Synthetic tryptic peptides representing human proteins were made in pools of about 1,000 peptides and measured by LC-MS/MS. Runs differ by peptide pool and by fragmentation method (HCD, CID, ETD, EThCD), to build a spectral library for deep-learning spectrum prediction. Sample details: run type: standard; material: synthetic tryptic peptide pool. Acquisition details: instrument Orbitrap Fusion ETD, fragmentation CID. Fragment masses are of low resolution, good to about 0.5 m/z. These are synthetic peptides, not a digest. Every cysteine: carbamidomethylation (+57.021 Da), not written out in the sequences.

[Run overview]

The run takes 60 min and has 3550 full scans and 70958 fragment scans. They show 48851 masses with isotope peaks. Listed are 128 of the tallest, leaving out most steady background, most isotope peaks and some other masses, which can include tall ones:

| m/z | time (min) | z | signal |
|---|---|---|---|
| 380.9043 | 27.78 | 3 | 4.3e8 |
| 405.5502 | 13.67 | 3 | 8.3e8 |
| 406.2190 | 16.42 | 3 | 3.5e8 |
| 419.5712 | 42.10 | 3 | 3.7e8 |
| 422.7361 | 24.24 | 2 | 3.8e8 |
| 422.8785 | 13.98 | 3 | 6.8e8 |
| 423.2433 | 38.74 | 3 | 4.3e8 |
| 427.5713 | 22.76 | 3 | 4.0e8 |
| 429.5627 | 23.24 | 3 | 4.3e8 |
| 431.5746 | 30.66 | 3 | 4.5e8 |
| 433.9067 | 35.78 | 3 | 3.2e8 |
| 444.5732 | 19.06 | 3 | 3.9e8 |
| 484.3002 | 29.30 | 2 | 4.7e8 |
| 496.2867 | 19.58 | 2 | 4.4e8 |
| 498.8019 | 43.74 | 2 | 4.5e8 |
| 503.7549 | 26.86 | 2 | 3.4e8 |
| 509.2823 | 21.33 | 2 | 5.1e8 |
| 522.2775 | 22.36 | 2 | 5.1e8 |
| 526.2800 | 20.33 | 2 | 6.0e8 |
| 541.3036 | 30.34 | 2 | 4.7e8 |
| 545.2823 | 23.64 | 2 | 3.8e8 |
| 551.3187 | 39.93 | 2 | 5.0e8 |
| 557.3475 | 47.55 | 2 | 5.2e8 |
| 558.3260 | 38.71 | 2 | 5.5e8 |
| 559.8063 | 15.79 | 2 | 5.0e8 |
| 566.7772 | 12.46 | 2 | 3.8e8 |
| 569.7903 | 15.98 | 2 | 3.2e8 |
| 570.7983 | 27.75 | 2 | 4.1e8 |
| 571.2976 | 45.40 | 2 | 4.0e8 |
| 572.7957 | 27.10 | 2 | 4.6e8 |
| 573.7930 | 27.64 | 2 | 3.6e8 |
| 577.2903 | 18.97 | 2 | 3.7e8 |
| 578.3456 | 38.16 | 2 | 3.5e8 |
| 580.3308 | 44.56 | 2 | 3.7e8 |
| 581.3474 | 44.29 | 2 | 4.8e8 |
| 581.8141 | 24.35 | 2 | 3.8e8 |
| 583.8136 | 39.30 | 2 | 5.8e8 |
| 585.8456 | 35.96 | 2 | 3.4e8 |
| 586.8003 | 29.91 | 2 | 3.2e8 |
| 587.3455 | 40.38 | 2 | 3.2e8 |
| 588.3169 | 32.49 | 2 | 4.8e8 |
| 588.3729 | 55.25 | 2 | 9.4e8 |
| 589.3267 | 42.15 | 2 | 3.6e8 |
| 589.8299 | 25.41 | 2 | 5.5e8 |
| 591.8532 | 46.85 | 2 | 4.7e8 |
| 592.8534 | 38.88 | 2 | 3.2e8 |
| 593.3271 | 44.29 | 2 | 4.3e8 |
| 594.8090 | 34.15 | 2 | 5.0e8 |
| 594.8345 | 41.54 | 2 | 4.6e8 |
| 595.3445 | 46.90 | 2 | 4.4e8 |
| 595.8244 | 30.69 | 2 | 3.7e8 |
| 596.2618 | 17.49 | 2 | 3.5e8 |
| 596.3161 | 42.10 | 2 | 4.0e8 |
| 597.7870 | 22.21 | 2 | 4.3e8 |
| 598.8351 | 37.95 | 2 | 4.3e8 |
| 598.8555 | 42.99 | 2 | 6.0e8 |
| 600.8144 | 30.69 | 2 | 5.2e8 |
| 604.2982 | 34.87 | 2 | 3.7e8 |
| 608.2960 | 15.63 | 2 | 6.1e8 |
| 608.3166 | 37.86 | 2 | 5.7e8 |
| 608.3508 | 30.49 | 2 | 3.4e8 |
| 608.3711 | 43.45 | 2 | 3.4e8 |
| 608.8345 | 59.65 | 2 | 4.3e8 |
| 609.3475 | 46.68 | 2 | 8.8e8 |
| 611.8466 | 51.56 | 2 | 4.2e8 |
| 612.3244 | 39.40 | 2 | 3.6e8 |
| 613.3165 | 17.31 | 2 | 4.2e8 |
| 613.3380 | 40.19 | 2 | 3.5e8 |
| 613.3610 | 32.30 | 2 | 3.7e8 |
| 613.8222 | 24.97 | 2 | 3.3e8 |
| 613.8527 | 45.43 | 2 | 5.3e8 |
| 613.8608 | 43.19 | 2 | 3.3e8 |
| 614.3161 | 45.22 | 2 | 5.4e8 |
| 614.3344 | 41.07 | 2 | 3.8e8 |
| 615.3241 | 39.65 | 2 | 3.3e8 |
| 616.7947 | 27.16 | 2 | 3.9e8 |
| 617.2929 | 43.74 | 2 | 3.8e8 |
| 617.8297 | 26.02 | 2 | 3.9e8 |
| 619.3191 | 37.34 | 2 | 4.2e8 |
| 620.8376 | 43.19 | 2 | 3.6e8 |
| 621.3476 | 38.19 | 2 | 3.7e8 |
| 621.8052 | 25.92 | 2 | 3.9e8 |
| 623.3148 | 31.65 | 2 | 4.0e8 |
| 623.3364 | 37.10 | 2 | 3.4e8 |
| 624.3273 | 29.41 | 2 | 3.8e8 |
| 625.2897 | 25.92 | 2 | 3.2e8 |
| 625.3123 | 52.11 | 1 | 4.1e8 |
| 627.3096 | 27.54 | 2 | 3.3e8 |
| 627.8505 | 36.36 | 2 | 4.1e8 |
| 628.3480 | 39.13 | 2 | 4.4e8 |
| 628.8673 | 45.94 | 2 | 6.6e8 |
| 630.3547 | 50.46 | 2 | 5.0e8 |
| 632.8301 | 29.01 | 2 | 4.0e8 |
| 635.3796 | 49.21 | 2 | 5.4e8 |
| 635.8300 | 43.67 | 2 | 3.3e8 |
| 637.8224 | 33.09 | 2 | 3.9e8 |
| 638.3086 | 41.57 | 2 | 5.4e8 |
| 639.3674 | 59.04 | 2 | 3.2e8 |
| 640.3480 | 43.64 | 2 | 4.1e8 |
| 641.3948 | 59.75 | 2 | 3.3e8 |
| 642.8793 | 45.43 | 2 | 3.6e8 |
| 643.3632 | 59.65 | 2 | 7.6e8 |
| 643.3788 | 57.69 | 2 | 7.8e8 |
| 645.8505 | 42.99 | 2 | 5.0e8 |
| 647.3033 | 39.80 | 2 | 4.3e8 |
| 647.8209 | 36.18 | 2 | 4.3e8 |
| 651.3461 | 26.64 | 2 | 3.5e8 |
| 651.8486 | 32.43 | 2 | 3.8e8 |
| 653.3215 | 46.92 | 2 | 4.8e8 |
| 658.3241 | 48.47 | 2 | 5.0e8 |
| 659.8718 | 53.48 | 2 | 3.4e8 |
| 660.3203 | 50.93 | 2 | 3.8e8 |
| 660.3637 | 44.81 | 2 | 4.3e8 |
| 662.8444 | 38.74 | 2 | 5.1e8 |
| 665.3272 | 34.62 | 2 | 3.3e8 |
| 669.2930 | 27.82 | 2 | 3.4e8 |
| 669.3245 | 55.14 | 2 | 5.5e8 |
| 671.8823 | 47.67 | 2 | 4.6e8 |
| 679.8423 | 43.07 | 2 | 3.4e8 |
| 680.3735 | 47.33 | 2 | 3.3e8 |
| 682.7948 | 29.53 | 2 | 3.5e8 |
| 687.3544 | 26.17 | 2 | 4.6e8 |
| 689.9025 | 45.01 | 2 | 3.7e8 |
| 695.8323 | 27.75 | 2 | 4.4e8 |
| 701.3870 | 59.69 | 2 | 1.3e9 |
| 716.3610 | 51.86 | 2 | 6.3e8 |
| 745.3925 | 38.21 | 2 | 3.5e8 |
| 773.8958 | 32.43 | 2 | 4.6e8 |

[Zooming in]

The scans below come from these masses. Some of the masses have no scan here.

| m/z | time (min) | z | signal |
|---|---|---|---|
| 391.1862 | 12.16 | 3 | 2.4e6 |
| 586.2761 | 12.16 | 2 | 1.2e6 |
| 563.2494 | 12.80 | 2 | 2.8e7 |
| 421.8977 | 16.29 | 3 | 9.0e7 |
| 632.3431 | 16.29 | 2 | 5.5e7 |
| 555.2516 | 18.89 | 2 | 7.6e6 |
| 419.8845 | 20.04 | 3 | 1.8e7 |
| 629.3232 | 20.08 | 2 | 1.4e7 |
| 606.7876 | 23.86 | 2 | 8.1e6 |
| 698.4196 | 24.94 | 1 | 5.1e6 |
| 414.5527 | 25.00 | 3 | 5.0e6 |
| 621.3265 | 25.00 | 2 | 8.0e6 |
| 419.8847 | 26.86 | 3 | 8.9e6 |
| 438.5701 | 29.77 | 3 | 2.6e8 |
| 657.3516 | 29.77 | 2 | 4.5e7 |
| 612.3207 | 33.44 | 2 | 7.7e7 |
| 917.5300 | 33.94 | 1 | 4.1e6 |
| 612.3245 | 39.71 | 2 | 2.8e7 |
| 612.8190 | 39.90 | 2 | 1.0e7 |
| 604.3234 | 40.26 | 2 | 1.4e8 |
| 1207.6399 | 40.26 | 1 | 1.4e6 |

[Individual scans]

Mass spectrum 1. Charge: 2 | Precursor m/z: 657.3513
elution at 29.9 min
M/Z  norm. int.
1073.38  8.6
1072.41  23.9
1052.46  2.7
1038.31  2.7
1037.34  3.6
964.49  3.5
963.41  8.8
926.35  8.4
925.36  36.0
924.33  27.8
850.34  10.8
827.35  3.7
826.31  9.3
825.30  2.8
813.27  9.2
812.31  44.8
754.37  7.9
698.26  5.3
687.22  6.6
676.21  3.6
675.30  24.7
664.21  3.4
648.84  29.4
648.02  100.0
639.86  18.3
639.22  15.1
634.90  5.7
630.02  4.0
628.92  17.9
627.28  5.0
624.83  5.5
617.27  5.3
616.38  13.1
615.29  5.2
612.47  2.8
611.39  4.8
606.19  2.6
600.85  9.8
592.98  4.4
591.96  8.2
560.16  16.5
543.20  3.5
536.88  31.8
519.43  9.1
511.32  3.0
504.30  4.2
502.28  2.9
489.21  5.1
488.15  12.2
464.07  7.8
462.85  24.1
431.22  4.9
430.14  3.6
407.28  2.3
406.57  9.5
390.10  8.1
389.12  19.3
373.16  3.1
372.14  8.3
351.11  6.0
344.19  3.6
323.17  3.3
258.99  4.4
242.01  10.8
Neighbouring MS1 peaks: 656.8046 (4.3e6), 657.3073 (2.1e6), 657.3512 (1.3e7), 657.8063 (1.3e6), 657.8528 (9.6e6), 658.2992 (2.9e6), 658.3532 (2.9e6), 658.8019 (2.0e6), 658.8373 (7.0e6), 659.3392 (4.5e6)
Assignments:
242.01,b2+
372.14,b3-NH3+ or y3-H2O+
389.12,b3+
390.10,y3+
406.57,y7++
489.21,y4+
502.28,b4+
536.88,y9++
543.20,y5-NH3+
560.16,y5+
600.85,y10++
639.22,b5+
648.02,p-H2O++
675.30,y6+
676.21,y6+ isotope
754.37,b6+
812.31,y7+
813.27,y7+ isotope
825.30,b7+
924.33,b8+
925.36,y8+
926.35,y8+ isotope
1052.46,b9+
1072.41,y9+
1073.38,y9+ isotope
Peptide call: LQFLHDAVQSR
How sure: 0.99

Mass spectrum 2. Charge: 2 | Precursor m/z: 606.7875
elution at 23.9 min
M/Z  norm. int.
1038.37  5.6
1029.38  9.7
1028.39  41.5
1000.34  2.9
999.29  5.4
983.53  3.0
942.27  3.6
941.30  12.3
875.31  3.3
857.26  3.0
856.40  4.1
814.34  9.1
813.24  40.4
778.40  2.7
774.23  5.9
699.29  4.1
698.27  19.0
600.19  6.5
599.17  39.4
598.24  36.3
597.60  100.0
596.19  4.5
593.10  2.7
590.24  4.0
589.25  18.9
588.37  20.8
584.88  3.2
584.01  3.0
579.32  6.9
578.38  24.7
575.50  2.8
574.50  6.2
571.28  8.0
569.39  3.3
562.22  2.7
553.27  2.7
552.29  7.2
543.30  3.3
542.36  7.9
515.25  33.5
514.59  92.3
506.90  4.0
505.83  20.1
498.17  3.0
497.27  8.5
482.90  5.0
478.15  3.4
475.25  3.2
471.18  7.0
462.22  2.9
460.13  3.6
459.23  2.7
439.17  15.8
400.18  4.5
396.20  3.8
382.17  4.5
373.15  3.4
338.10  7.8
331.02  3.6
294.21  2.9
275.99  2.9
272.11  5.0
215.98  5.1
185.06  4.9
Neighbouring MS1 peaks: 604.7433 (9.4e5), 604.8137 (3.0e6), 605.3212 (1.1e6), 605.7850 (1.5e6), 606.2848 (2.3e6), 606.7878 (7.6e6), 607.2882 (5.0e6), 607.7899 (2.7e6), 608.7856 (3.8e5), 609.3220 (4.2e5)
Assignments:
185.06,b2+
272.11,b3+
338.10,y2+
382.17,b4-H2O+
400.18,b4+
439.17,y3+
471.18,y7++
497.27,b5-H2O+
505.83,y8-H2O++
514.59,y8++
515.25,b5+
571.28,y9++
596.19,b6-H2O+
597.60,p-H2O++
599.17,y4+
600.19,y4+ isotope
698.27,y5+
699.29,y5+ isotope
774.23,b7+
813.24,y6+
814.34,y6+ isotope
875.31,b8+
941.30,y7+
942.27,y7+ isotope
1028.39,y8+
1029.38,y8+ isotope
1038.37,b9+
Peptide call: ALSQDVCTYR
How sure: 0.99

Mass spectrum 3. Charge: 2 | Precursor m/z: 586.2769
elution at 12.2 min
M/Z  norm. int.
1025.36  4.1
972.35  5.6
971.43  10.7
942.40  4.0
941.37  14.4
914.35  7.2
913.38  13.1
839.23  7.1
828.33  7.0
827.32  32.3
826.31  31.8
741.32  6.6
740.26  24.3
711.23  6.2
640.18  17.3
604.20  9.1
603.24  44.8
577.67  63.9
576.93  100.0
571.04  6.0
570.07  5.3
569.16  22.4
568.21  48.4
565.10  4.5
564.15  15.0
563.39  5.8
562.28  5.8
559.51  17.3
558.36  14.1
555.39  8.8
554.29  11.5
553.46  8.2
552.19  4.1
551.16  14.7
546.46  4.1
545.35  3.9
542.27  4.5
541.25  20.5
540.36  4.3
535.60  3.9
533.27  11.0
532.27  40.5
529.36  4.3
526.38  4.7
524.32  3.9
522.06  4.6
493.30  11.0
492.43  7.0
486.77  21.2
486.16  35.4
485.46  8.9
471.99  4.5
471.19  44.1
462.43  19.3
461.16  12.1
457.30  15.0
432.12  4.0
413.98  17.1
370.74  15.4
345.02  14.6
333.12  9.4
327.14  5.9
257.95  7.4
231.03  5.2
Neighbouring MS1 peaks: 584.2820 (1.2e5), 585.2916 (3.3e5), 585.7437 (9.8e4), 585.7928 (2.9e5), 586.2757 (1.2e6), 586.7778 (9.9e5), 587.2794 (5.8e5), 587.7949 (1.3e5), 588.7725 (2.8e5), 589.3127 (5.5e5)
Assignments:
231.03,b2+
327.14,b3-H2O+
333.12,y3+
345.02,b3+
370.74,y7++
413.98,b4-H2O+ or y8++
432.12,b4+
461.16,y4+
471.19,y9++
532.27,y5+
533.27,y5+ isotope
551.16,b5-H2O+
569.16,b5+
570.07,b5+ isotope
576.93,p-H2O++
603.24,y6+
604.20,y6+ isotope
640.18,b6+
711.23,b7+
740.26,y7+
741.32,y7+ isotope
827.32,y8+
828.33,y8+ isotope
839.23,b8+
941.37,y9+
942.40,y9+ isotope
Peptide call: TENSHAAQSAR
How sure: 0.99

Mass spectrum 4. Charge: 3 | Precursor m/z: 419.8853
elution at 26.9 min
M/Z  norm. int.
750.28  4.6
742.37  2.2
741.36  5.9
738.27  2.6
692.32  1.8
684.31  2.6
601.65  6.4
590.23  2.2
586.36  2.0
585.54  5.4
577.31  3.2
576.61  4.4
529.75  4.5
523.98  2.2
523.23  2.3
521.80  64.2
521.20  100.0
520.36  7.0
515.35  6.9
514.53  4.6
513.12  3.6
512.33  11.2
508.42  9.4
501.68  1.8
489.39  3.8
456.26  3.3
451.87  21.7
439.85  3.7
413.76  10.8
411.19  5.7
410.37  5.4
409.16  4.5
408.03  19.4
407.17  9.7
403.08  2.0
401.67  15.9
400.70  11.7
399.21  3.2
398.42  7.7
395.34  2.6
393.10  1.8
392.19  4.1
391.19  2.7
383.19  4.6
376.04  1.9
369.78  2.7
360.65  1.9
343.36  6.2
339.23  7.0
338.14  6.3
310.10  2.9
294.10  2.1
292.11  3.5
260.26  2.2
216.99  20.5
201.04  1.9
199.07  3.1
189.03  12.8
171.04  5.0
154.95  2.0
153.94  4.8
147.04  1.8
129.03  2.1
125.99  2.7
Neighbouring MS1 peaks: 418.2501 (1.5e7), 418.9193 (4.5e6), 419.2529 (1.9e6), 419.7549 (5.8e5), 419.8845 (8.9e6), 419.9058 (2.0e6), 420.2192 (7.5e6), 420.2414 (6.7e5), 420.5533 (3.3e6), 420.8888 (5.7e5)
Assignments:
189.03,a2+
199.07,b2-H2O+
216.99,b2+
294.10,y2+
407.17,y3+
439.85,y7++
508.42,b4+
512.33,y8-H2O++
520.36,y4+
521.20,y8++
738.27,b6+
750.28,y6+
Peptide call: SEYKTEIIM(+15.99)K
How sure: 0.99

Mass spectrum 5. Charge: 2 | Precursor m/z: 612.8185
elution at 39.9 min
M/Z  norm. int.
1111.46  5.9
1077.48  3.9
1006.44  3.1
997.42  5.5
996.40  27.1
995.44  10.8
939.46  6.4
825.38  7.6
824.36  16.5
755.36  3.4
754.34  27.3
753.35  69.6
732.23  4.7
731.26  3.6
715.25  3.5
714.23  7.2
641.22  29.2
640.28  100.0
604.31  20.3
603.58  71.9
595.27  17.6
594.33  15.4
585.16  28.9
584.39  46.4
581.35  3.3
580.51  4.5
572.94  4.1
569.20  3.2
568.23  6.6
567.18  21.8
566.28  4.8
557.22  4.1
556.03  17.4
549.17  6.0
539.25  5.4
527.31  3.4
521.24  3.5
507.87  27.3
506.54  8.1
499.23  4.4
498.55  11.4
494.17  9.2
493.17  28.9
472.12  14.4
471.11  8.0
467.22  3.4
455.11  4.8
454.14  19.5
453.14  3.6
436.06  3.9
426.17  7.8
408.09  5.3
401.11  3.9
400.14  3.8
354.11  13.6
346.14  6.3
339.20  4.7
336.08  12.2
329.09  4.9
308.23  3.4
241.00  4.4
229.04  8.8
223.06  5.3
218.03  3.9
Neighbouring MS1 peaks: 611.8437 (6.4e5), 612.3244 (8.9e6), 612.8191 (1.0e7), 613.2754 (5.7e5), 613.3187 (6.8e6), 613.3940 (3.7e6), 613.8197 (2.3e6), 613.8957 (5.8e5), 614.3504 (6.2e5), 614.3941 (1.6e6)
Assignments:
218.03,y2+
229.04,b2+
329.09,y3-NH3+
346.14,y3+
401.11,b4+
454.14,b5-H2O+
472.12,b5+
493.17,y4+
494.17,y4+ isotope
498.55,y9++
567.18,b6-H2O+
603.58,p-H2O++
640.28,y5+
641.22,y5+ isotope
714.23,b7-H2O+
732.23,b7+
753.35,y6+
754.34,y6+ isotope
824.36,y7+
825.38,y7+ isotope
939.46,y8+
996.40,y9+
997.42,y9+ isotope
1111.46,y10+
Peptide call: LDGN(+0.98)AIFFQAK
How sure: 0.95

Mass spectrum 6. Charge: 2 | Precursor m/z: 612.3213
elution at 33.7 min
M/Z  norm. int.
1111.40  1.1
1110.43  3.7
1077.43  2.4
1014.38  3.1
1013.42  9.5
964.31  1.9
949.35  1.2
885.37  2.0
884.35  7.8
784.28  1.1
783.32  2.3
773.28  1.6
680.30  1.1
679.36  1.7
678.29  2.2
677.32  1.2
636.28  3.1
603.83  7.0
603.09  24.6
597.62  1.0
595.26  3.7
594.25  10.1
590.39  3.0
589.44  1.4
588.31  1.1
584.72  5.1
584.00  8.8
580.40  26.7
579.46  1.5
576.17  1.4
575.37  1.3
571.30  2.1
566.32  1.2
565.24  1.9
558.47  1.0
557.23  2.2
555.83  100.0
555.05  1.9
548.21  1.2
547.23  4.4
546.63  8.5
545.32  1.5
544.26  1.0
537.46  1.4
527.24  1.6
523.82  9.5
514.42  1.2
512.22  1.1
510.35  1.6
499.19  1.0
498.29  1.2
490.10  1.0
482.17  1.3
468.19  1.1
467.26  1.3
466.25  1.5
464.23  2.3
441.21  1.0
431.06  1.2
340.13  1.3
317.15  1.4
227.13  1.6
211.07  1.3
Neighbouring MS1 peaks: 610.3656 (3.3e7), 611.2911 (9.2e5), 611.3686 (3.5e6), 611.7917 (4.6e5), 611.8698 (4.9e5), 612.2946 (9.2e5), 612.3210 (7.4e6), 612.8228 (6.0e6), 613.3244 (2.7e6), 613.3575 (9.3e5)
Assignments:
464.23,y4+
546.63,y10-H2O++
547.23,y5-H2O+
555.83,y10++
603.09,p-H2O++
636.28,y6+
783.32,y7+
784.28,y7+ isotope
884.35,y8+
885.37,y8+ isotope
1013.42,y9+
1014.38,y9+ isotope
1077.43,b10+
1110.43,y10+
1111.40,y10+ isotope
Peptide call: IPETM(+15.99)ATFGLK
How sure: 0.99

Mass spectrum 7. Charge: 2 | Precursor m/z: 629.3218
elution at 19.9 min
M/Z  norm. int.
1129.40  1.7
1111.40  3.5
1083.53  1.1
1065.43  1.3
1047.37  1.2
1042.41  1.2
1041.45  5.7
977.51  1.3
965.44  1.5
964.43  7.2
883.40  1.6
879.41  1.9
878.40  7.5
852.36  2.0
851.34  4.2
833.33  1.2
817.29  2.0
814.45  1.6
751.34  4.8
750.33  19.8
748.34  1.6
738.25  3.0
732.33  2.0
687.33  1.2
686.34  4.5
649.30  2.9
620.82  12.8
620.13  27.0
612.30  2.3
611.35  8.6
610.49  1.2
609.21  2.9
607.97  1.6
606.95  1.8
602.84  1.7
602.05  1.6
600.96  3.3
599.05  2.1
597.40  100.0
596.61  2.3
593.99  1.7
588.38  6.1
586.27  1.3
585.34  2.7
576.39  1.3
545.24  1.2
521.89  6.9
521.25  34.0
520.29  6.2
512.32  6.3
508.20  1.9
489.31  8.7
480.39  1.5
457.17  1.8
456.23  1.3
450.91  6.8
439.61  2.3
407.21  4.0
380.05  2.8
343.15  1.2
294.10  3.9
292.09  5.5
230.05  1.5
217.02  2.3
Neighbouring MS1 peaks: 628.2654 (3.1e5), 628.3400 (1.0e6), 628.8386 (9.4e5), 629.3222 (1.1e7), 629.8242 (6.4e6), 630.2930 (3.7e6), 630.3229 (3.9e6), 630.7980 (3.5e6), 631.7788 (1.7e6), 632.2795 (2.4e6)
The same neutral mass as scan 4, in a different charge state, but 7 min earlier. Recurring here: scan 4's b2+, b6+, y2+, y3+, y4+, y6+, y7++ and y8++.
Assignments:
217.02,b2+
294.10,y2+
380.05,b3+
407.21,y3+
439.61,y7++
520.29,y4+
521.25,y8++
609.21,b5+
620.13,p-H2O++
649.30,y5+
738.25,b6+
750.33,y6+
751.34,y6+ isotope
851.34,b7+
852.36,b7+ isotope
878.40,y7+
879.41,y7+ isotope
964.43,b8+
965.44,b8+ isotope
1041.45,y8+
1042.41,y8+ isotope
1111.40,b9+
Peptide call: SEYKTEIIM(+15.99)K
How sure: 0.99

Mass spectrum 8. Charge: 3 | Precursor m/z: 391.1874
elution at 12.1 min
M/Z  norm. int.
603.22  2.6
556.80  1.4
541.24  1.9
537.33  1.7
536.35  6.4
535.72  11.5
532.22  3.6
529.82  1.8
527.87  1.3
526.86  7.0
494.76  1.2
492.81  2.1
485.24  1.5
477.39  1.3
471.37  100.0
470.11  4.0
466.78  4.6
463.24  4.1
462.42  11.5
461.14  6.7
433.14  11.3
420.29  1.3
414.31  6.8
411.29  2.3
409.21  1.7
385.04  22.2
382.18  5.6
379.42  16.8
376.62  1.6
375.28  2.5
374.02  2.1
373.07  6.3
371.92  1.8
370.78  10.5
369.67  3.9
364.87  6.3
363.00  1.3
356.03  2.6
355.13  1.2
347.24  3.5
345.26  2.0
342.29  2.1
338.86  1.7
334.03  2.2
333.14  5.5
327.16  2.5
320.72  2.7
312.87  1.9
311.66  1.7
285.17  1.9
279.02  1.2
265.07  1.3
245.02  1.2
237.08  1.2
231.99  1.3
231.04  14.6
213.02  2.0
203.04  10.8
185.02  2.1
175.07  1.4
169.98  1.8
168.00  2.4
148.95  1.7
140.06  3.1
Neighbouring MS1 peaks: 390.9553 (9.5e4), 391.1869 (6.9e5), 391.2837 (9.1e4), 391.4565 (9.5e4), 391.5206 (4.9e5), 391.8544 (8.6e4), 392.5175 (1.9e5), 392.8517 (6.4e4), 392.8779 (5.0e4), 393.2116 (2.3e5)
Same neutral mass as scan 3, at another charge and at about the same time. The peaks in common include that scan's b2+, y3+, y4+, y5+, y6+, y7++ and y9++.
Assignments:
203.04,a2+
231.04,b2+
320.72,b6++
333.14,y3+
370.78,y7++
385.04,p-H2O+++
461.14,y4+
462.42,y9-H2O++
471.37,y9++
532.22,y5+
535.72,y10++
603.22,y6+
Peptide call: TENSHAAQSAR
How sure: 0.99

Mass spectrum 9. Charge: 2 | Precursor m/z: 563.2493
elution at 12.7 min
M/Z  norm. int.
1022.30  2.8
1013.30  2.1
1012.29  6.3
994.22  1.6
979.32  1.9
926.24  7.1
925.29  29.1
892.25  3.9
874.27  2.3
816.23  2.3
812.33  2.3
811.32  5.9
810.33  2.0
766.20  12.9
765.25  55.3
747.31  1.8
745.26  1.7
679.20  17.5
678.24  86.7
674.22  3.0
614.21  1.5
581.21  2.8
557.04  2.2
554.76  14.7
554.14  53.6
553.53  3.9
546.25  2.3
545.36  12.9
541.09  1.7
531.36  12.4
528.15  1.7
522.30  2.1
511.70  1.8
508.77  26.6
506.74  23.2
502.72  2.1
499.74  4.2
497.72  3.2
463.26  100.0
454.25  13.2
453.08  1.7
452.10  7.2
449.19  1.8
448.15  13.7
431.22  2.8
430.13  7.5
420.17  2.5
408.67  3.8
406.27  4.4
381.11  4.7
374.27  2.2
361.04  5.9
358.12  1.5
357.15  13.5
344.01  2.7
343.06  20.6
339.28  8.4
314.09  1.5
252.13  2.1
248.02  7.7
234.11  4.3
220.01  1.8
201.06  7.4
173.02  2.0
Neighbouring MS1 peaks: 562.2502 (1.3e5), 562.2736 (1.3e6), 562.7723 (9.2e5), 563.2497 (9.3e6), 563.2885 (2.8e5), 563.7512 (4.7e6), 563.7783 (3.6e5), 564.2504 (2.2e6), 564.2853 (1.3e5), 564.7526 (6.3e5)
Assignments:
173.02,a2+
201.06,b2+
234.11,y2+
343.06,b3-H2O+
361.04,b3+
381.11,y3+
420.17,a4+
430.13,b4-H2O+
431.22,b4-H2O+ isotope
448.15,b4+
449.19,b4+ isotope
452.10,y4+
453.08,y4+ isotope
454.25,y8-H2O++
463.26,y8++
506.74,y9++
554.14,p-H2O++
581.21,y5+
674.22,b6+
678.24,y6+
679.20,y6+ isotope
745.26,b7+
765.25,y7+
766.20,y7+ isotope
874.27,b8-H2O+
892.25,b8+
925.29,y8+
926.24,y8+ isotope
979.32,b9+
1012.29,y9+
1013.30,y9+ isotope
Peptide call: LSCSPEAM(+15.99)SK
How sure: 0.99

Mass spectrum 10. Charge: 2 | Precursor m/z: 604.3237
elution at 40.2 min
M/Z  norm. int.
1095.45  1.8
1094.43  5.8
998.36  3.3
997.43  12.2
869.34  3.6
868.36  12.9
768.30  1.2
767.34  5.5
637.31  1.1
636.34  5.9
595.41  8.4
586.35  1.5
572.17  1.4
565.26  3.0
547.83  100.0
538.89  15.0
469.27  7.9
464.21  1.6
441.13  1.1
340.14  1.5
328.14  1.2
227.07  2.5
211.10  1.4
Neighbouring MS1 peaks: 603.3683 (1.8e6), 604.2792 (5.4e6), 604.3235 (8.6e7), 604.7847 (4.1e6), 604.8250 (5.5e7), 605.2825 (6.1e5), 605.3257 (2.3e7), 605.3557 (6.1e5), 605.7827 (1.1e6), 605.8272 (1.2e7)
Compared with scan 6, the neutral mass is about 16.00 Da lighter. Recurring here: scan 6's y4+ and y6+. Moved by the same mass, divided by the ion's charge: that scan's y7+ to 767.34, y8+ to 868.36, y9+ to 997.43, y10+ to 1094.43, y10++ to 547.83.
Assignments:
211.10,b2+
340.14,b3+
441.13,b4+
464.21,y4+
538.89,y10-H2O++
547.83,y10++
565.26,y5+
572.17,b5+
595.41,p-H2O++
636.34,y6+
637.31,y6+ isotope
767.34,y7+
768.30,y7+ isotope
868.36,y8+
869.34,y8+ isotope
997.43,y9+
998.36,y9+ isotope
1094.43,y10+
1095.45,y10+ isotope
Peptide call: IPETMATFGLK
How sure: 0.99

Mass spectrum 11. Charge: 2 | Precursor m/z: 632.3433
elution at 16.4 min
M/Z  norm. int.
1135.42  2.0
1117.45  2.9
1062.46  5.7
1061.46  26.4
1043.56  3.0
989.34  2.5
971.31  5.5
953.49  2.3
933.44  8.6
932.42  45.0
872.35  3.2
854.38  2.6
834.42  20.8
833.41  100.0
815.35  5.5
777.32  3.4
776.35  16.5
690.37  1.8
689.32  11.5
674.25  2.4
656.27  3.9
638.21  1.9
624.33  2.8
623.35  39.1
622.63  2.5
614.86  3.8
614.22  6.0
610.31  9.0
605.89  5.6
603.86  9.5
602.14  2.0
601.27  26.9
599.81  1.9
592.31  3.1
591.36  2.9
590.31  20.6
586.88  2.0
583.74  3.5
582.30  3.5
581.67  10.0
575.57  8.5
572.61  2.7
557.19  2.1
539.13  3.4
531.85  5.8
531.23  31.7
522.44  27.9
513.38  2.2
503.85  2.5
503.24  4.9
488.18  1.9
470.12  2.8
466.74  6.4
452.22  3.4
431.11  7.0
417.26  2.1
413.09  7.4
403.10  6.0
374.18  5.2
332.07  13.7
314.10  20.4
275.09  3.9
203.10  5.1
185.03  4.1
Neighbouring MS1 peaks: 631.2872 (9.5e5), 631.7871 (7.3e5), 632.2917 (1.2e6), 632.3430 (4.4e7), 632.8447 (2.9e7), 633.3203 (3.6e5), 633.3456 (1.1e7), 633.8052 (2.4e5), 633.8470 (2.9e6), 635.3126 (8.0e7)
Assignments:
185.03,b2-H2O+
203.10,b2+
275.09,y2+
314.10,b3-H2O+
332.07,b3+
374.18,y3+
403.10,a4+
413.09,b4-H2O+
417.26,y8++
431.11,b4+
466.74,y9++
470.12,b5-H2O+
488.18,b5+
503.24,y4+
522.44,y10-H2O++
531.23,y10++
557.19,b6-H2O+
581.67,y11++
590.31,y5+
591.36,y5+ isotope
623.35,p-H2O++
656.27,b7-H2O+
674.25,b7+
689.32,y6+
690.37,y6+ isotope
776.35,y7+
777.32,y7+ isotope
815.35,y8-H2O+
833.41,y8+
834.42,y8+ isotope
872.35,b9-H2O+
932.42,y9+
933.44,y9+ isotope
971.31,b10-H2O+
989.34,b10+
1043.56,y10-H2O+
1061.46,y10+
1062.46,y10+ isotope
1117.45,b11+
Peptide call: TTEVGSVSEVKK
How sure: 0.99

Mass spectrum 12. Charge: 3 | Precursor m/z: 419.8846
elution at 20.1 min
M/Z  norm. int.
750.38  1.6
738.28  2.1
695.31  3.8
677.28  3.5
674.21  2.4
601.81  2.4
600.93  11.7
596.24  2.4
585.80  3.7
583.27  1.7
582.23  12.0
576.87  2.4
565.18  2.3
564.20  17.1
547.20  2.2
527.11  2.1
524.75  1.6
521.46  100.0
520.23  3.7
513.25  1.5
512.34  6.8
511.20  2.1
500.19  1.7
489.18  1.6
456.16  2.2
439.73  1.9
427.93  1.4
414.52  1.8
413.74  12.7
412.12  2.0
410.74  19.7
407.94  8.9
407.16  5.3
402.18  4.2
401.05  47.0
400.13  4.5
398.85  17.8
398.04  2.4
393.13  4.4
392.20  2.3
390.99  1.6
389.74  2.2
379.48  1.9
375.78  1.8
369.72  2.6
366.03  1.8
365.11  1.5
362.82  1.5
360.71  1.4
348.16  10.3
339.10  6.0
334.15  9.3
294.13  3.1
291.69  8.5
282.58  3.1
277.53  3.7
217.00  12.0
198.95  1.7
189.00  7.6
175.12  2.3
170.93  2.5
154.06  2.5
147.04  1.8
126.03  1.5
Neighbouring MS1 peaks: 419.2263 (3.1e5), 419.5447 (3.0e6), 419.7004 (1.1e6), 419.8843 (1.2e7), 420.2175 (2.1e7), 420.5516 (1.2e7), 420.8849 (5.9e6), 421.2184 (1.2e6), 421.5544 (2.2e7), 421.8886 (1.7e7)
Same precursor as scan 4, but 7 min earlier. The peaks in common include scan 4's b2+, b6+, y2+, y3+, y4+ and y8++.
Assignments:
189.00,a2+
217.00,b2+
294.13,y2+
348.16,y8+++
369.72,b6++
407.16,y3+
413.74,p-H2O+++
520.23,y4+
521.46,y8++
585.80,y9++
738.28,b6+
Peptide call: SEYKTEIIM(+15.99)K
How sure: 0.99

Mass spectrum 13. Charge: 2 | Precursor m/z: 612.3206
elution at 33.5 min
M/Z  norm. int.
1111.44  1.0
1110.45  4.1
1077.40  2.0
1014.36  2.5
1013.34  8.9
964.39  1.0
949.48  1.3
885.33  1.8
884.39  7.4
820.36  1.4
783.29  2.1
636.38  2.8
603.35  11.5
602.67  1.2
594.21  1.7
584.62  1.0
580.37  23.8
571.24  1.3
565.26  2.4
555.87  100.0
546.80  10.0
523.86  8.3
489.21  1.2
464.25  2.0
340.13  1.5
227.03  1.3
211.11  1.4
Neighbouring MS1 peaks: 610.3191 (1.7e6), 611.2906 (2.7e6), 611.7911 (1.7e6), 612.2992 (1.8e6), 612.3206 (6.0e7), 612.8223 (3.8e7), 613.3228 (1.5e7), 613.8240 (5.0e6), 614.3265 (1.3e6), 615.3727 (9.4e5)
Same precursor as scan 6 and at about the same time. Recurring here: that scan's y4+, y6+, y7+, y8+, y9+, y10+ and y10++.
Assignments:
211.11,b2+
340.13,b3+
464.25,y4+
546.80,y10-H2O++
555.87,y10++
565.26,y5+
603.35,p-H2O++
636.38,y6+
783.29,y7+
884.39,y8+
885.33,y8+ isotope
964.39,b9+
1013.34,y9+
1014.36,y9+ isotope
1110.45,y10+
1111.44,y10+ isotope
Peptide call: IPETM(+15.99)ATFGLK
How sure: 0.99

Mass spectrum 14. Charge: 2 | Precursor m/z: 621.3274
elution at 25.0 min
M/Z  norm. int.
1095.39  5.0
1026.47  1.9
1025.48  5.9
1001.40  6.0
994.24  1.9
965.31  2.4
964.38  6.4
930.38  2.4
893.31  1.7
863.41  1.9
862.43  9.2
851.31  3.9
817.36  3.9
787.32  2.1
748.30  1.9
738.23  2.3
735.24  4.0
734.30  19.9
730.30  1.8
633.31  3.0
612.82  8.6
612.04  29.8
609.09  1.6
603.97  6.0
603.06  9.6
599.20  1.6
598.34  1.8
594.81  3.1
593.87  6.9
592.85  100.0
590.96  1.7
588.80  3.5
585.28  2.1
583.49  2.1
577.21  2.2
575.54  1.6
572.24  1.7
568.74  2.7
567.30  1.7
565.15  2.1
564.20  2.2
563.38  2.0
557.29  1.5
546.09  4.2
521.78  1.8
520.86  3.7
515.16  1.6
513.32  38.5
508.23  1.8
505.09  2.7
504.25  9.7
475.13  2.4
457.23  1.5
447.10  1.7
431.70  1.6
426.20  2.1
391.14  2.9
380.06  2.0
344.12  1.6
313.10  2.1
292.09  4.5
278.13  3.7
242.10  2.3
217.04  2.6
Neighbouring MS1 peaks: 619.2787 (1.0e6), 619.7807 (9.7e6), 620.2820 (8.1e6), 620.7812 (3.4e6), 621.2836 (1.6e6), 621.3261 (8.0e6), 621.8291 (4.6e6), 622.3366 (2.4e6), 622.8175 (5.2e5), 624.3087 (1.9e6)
Against scan 7, this peptide measures about 15.99 Da lighter. Recurring here: that scan's b2+, b6+, b7+ and b8+. Shifted by that mass: scan 7's b9+ to 1095.39, y2+ to 278.13, y3+ to 391.14, y4+ to 504.25, y5+ to 633.31.
Assignments:
217.04,b2+
278.13,y2+
391.14,y3+
504.25,y4+
505.09,y4+ isotope
513.32,y8++
612.04,p-H2O++
633.31,y5+
734.30,y6+
735.24,y6+ isotope
738.23,b6+
851.31,b7+
862.43,y7+
863.41,y7+ isotope
964.38,b8+
965.31,b8+ isotope
1025.48,y8+
1026.47,y8+ isotope
1095.39,b9+
Peptide call: SEYKTEIIMK
How sure: 0.99

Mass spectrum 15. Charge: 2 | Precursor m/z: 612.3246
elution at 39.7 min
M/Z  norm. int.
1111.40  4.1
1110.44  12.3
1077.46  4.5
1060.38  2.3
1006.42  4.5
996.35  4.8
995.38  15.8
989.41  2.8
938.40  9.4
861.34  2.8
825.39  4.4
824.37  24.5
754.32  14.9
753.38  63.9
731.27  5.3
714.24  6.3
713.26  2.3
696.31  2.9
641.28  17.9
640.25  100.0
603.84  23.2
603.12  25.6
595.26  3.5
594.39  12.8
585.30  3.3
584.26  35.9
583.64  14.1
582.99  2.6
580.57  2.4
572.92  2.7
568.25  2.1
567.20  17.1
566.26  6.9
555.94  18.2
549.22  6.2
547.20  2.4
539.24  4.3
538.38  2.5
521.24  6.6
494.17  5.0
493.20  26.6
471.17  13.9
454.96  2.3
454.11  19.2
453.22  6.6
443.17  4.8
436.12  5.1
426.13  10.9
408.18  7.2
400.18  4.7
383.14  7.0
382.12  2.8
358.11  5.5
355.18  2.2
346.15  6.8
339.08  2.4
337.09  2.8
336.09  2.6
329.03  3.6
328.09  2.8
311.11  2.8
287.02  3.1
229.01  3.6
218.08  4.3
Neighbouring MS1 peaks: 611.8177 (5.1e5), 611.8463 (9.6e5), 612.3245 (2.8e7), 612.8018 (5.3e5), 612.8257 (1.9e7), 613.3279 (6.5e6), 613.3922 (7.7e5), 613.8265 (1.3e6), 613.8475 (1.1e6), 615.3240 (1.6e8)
Compared with scan 5, this peptide measures about 0.99 Da lighter. The peaks in common include scan 5's b2+, y2+, y3+, y4+, y5+, y6+ and y7+.
Assignments:
218.08,y2+
229.01,b2+
328.09,y3-H2O+
329.03,y3-NH3+
346.15,y3+
382.12,b4-H2O+
383.14,b4-NH3+
400.18,b4+
443.17,a5+
453.22,b5-H2O+
454.11,b5-NH3+
454.96,b5-NH3+ isotope
471.17,b5+
493.20,y4+
494.17,y4+ isotope
555.94,y10++
566.26,b6-H2O+
567.20,b6-NH3+
568.25,b6-NH3+ isotope
584.26,b6+
585.30,b6+ isotope
603.12,p-H2O++
640.25,y5+
641.28,y5+ isotope
713.26,b7-H2O+
714.24,b7-NH3+
731.27,b7+
753.38,y6+
754.32,y6+ isotope
824.37,y7+
825.39,y7+ isotope
861.34,b8-NH3+
938.40,y8+
989.41,b9-NH3+
995.38,y9+
996.35,y9+ isotope
1006.42,b9+
1060.38,b10-NH3+
1077.46,b10+
1110.44,y10+
1111.40,y10+ isotope
Peptide call: LDGNAIFFQAK
How sure: 0.99

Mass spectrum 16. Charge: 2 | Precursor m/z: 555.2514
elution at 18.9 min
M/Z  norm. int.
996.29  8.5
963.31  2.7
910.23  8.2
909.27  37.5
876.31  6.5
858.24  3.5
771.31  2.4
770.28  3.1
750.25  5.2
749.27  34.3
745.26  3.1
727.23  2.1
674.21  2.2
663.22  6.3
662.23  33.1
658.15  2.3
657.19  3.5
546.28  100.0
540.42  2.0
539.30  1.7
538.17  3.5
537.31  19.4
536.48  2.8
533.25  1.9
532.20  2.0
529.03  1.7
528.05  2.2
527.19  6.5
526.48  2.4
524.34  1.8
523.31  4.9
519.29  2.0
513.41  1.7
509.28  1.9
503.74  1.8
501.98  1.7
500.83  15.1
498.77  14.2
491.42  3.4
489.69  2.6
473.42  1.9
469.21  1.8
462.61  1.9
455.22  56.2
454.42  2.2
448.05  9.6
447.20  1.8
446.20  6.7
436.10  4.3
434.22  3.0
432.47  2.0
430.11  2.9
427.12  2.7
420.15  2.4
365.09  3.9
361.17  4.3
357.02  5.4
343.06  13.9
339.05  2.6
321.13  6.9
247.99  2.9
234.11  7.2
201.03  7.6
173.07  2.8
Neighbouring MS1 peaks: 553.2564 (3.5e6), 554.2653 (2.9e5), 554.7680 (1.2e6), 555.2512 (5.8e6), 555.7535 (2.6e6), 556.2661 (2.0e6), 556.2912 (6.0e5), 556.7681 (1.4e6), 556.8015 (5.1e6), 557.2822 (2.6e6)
Compared with scan 9, this peptide measures about 16.00 Da lighter. Shared peaks include that scan's b2+, b3+, b4+, b6+, b7+ and y2+. Moved by the same mass: scan 9's b8+ to 876.31, b9+ to 963.31, y3+ to 365.09, y4+ to 436.10, y6+ to 662.23.
Assignments:
173.07,a2+
201.03,b2+
234.11,y2+
343.06,b3-H2O+
361.17,b3+
365.09,y3+
420.15,a4+
430.11,b4-H2O+
436.10,y4+
448.05,b4+
455.22,y8++
498.77,y9++
527.19,b5-H2O+
528.05,b5-H2O+ isotope
546.28,p-H2O++
662.23,y6+
663.22,y6+ isotope
674.21,b6+
727.23,b7-H2O+
745.26,b7+
749.27,y7+
750.25,y7+ isotope
858.24,b8-H2O+
876.31,b8+
909.27,y8+
910.23,y8+ isotope
963.31,b9+
996.29,y9+
Peptide call: LSCSPEAMSK
How sure: 0.99

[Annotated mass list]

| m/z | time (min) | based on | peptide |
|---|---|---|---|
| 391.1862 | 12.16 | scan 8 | TENSHAAQSAR |
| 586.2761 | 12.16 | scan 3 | TENSHAAQSAR |
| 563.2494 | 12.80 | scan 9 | LSCSPEAM(+15.99)SK |
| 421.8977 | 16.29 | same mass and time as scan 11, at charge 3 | TTEVGSVSEVKK |
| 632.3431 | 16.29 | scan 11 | TTEVGSVSEVKK |
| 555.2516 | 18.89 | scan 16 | LSCSPEAMSK |
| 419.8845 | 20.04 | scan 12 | SEYKTEIIM(+15.99)K |
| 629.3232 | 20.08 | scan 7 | SEYKTEIIM(+15.99)K |
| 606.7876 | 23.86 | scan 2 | ALSQDVCTYR |
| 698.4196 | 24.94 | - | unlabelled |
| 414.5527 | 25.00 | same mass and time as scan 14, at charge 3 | SEYKTEIIMK |
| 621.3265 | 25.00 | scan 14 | SEYKTEIIMK |
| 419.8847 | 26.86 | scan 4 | SEYKTEIIM(+15.99)K |
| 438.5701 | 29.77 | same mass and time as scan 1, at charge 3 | LQFLHDAVQSR |
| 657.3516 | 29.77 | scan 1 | LQFLHDAVQSR |
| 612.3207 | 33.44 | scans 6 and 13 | IPETM(+15.99)ATFGLK |
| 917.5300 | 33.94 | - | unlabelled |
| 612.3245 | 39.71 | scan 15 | LDGNAIFFQAK |
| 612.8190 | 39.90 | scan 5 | LDGN(+0.98)AIFFQAK |
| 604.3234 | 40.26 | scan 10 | IPETMATFGLK |
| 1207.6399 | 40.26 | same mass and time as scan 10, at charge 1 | IPETMATFGLK |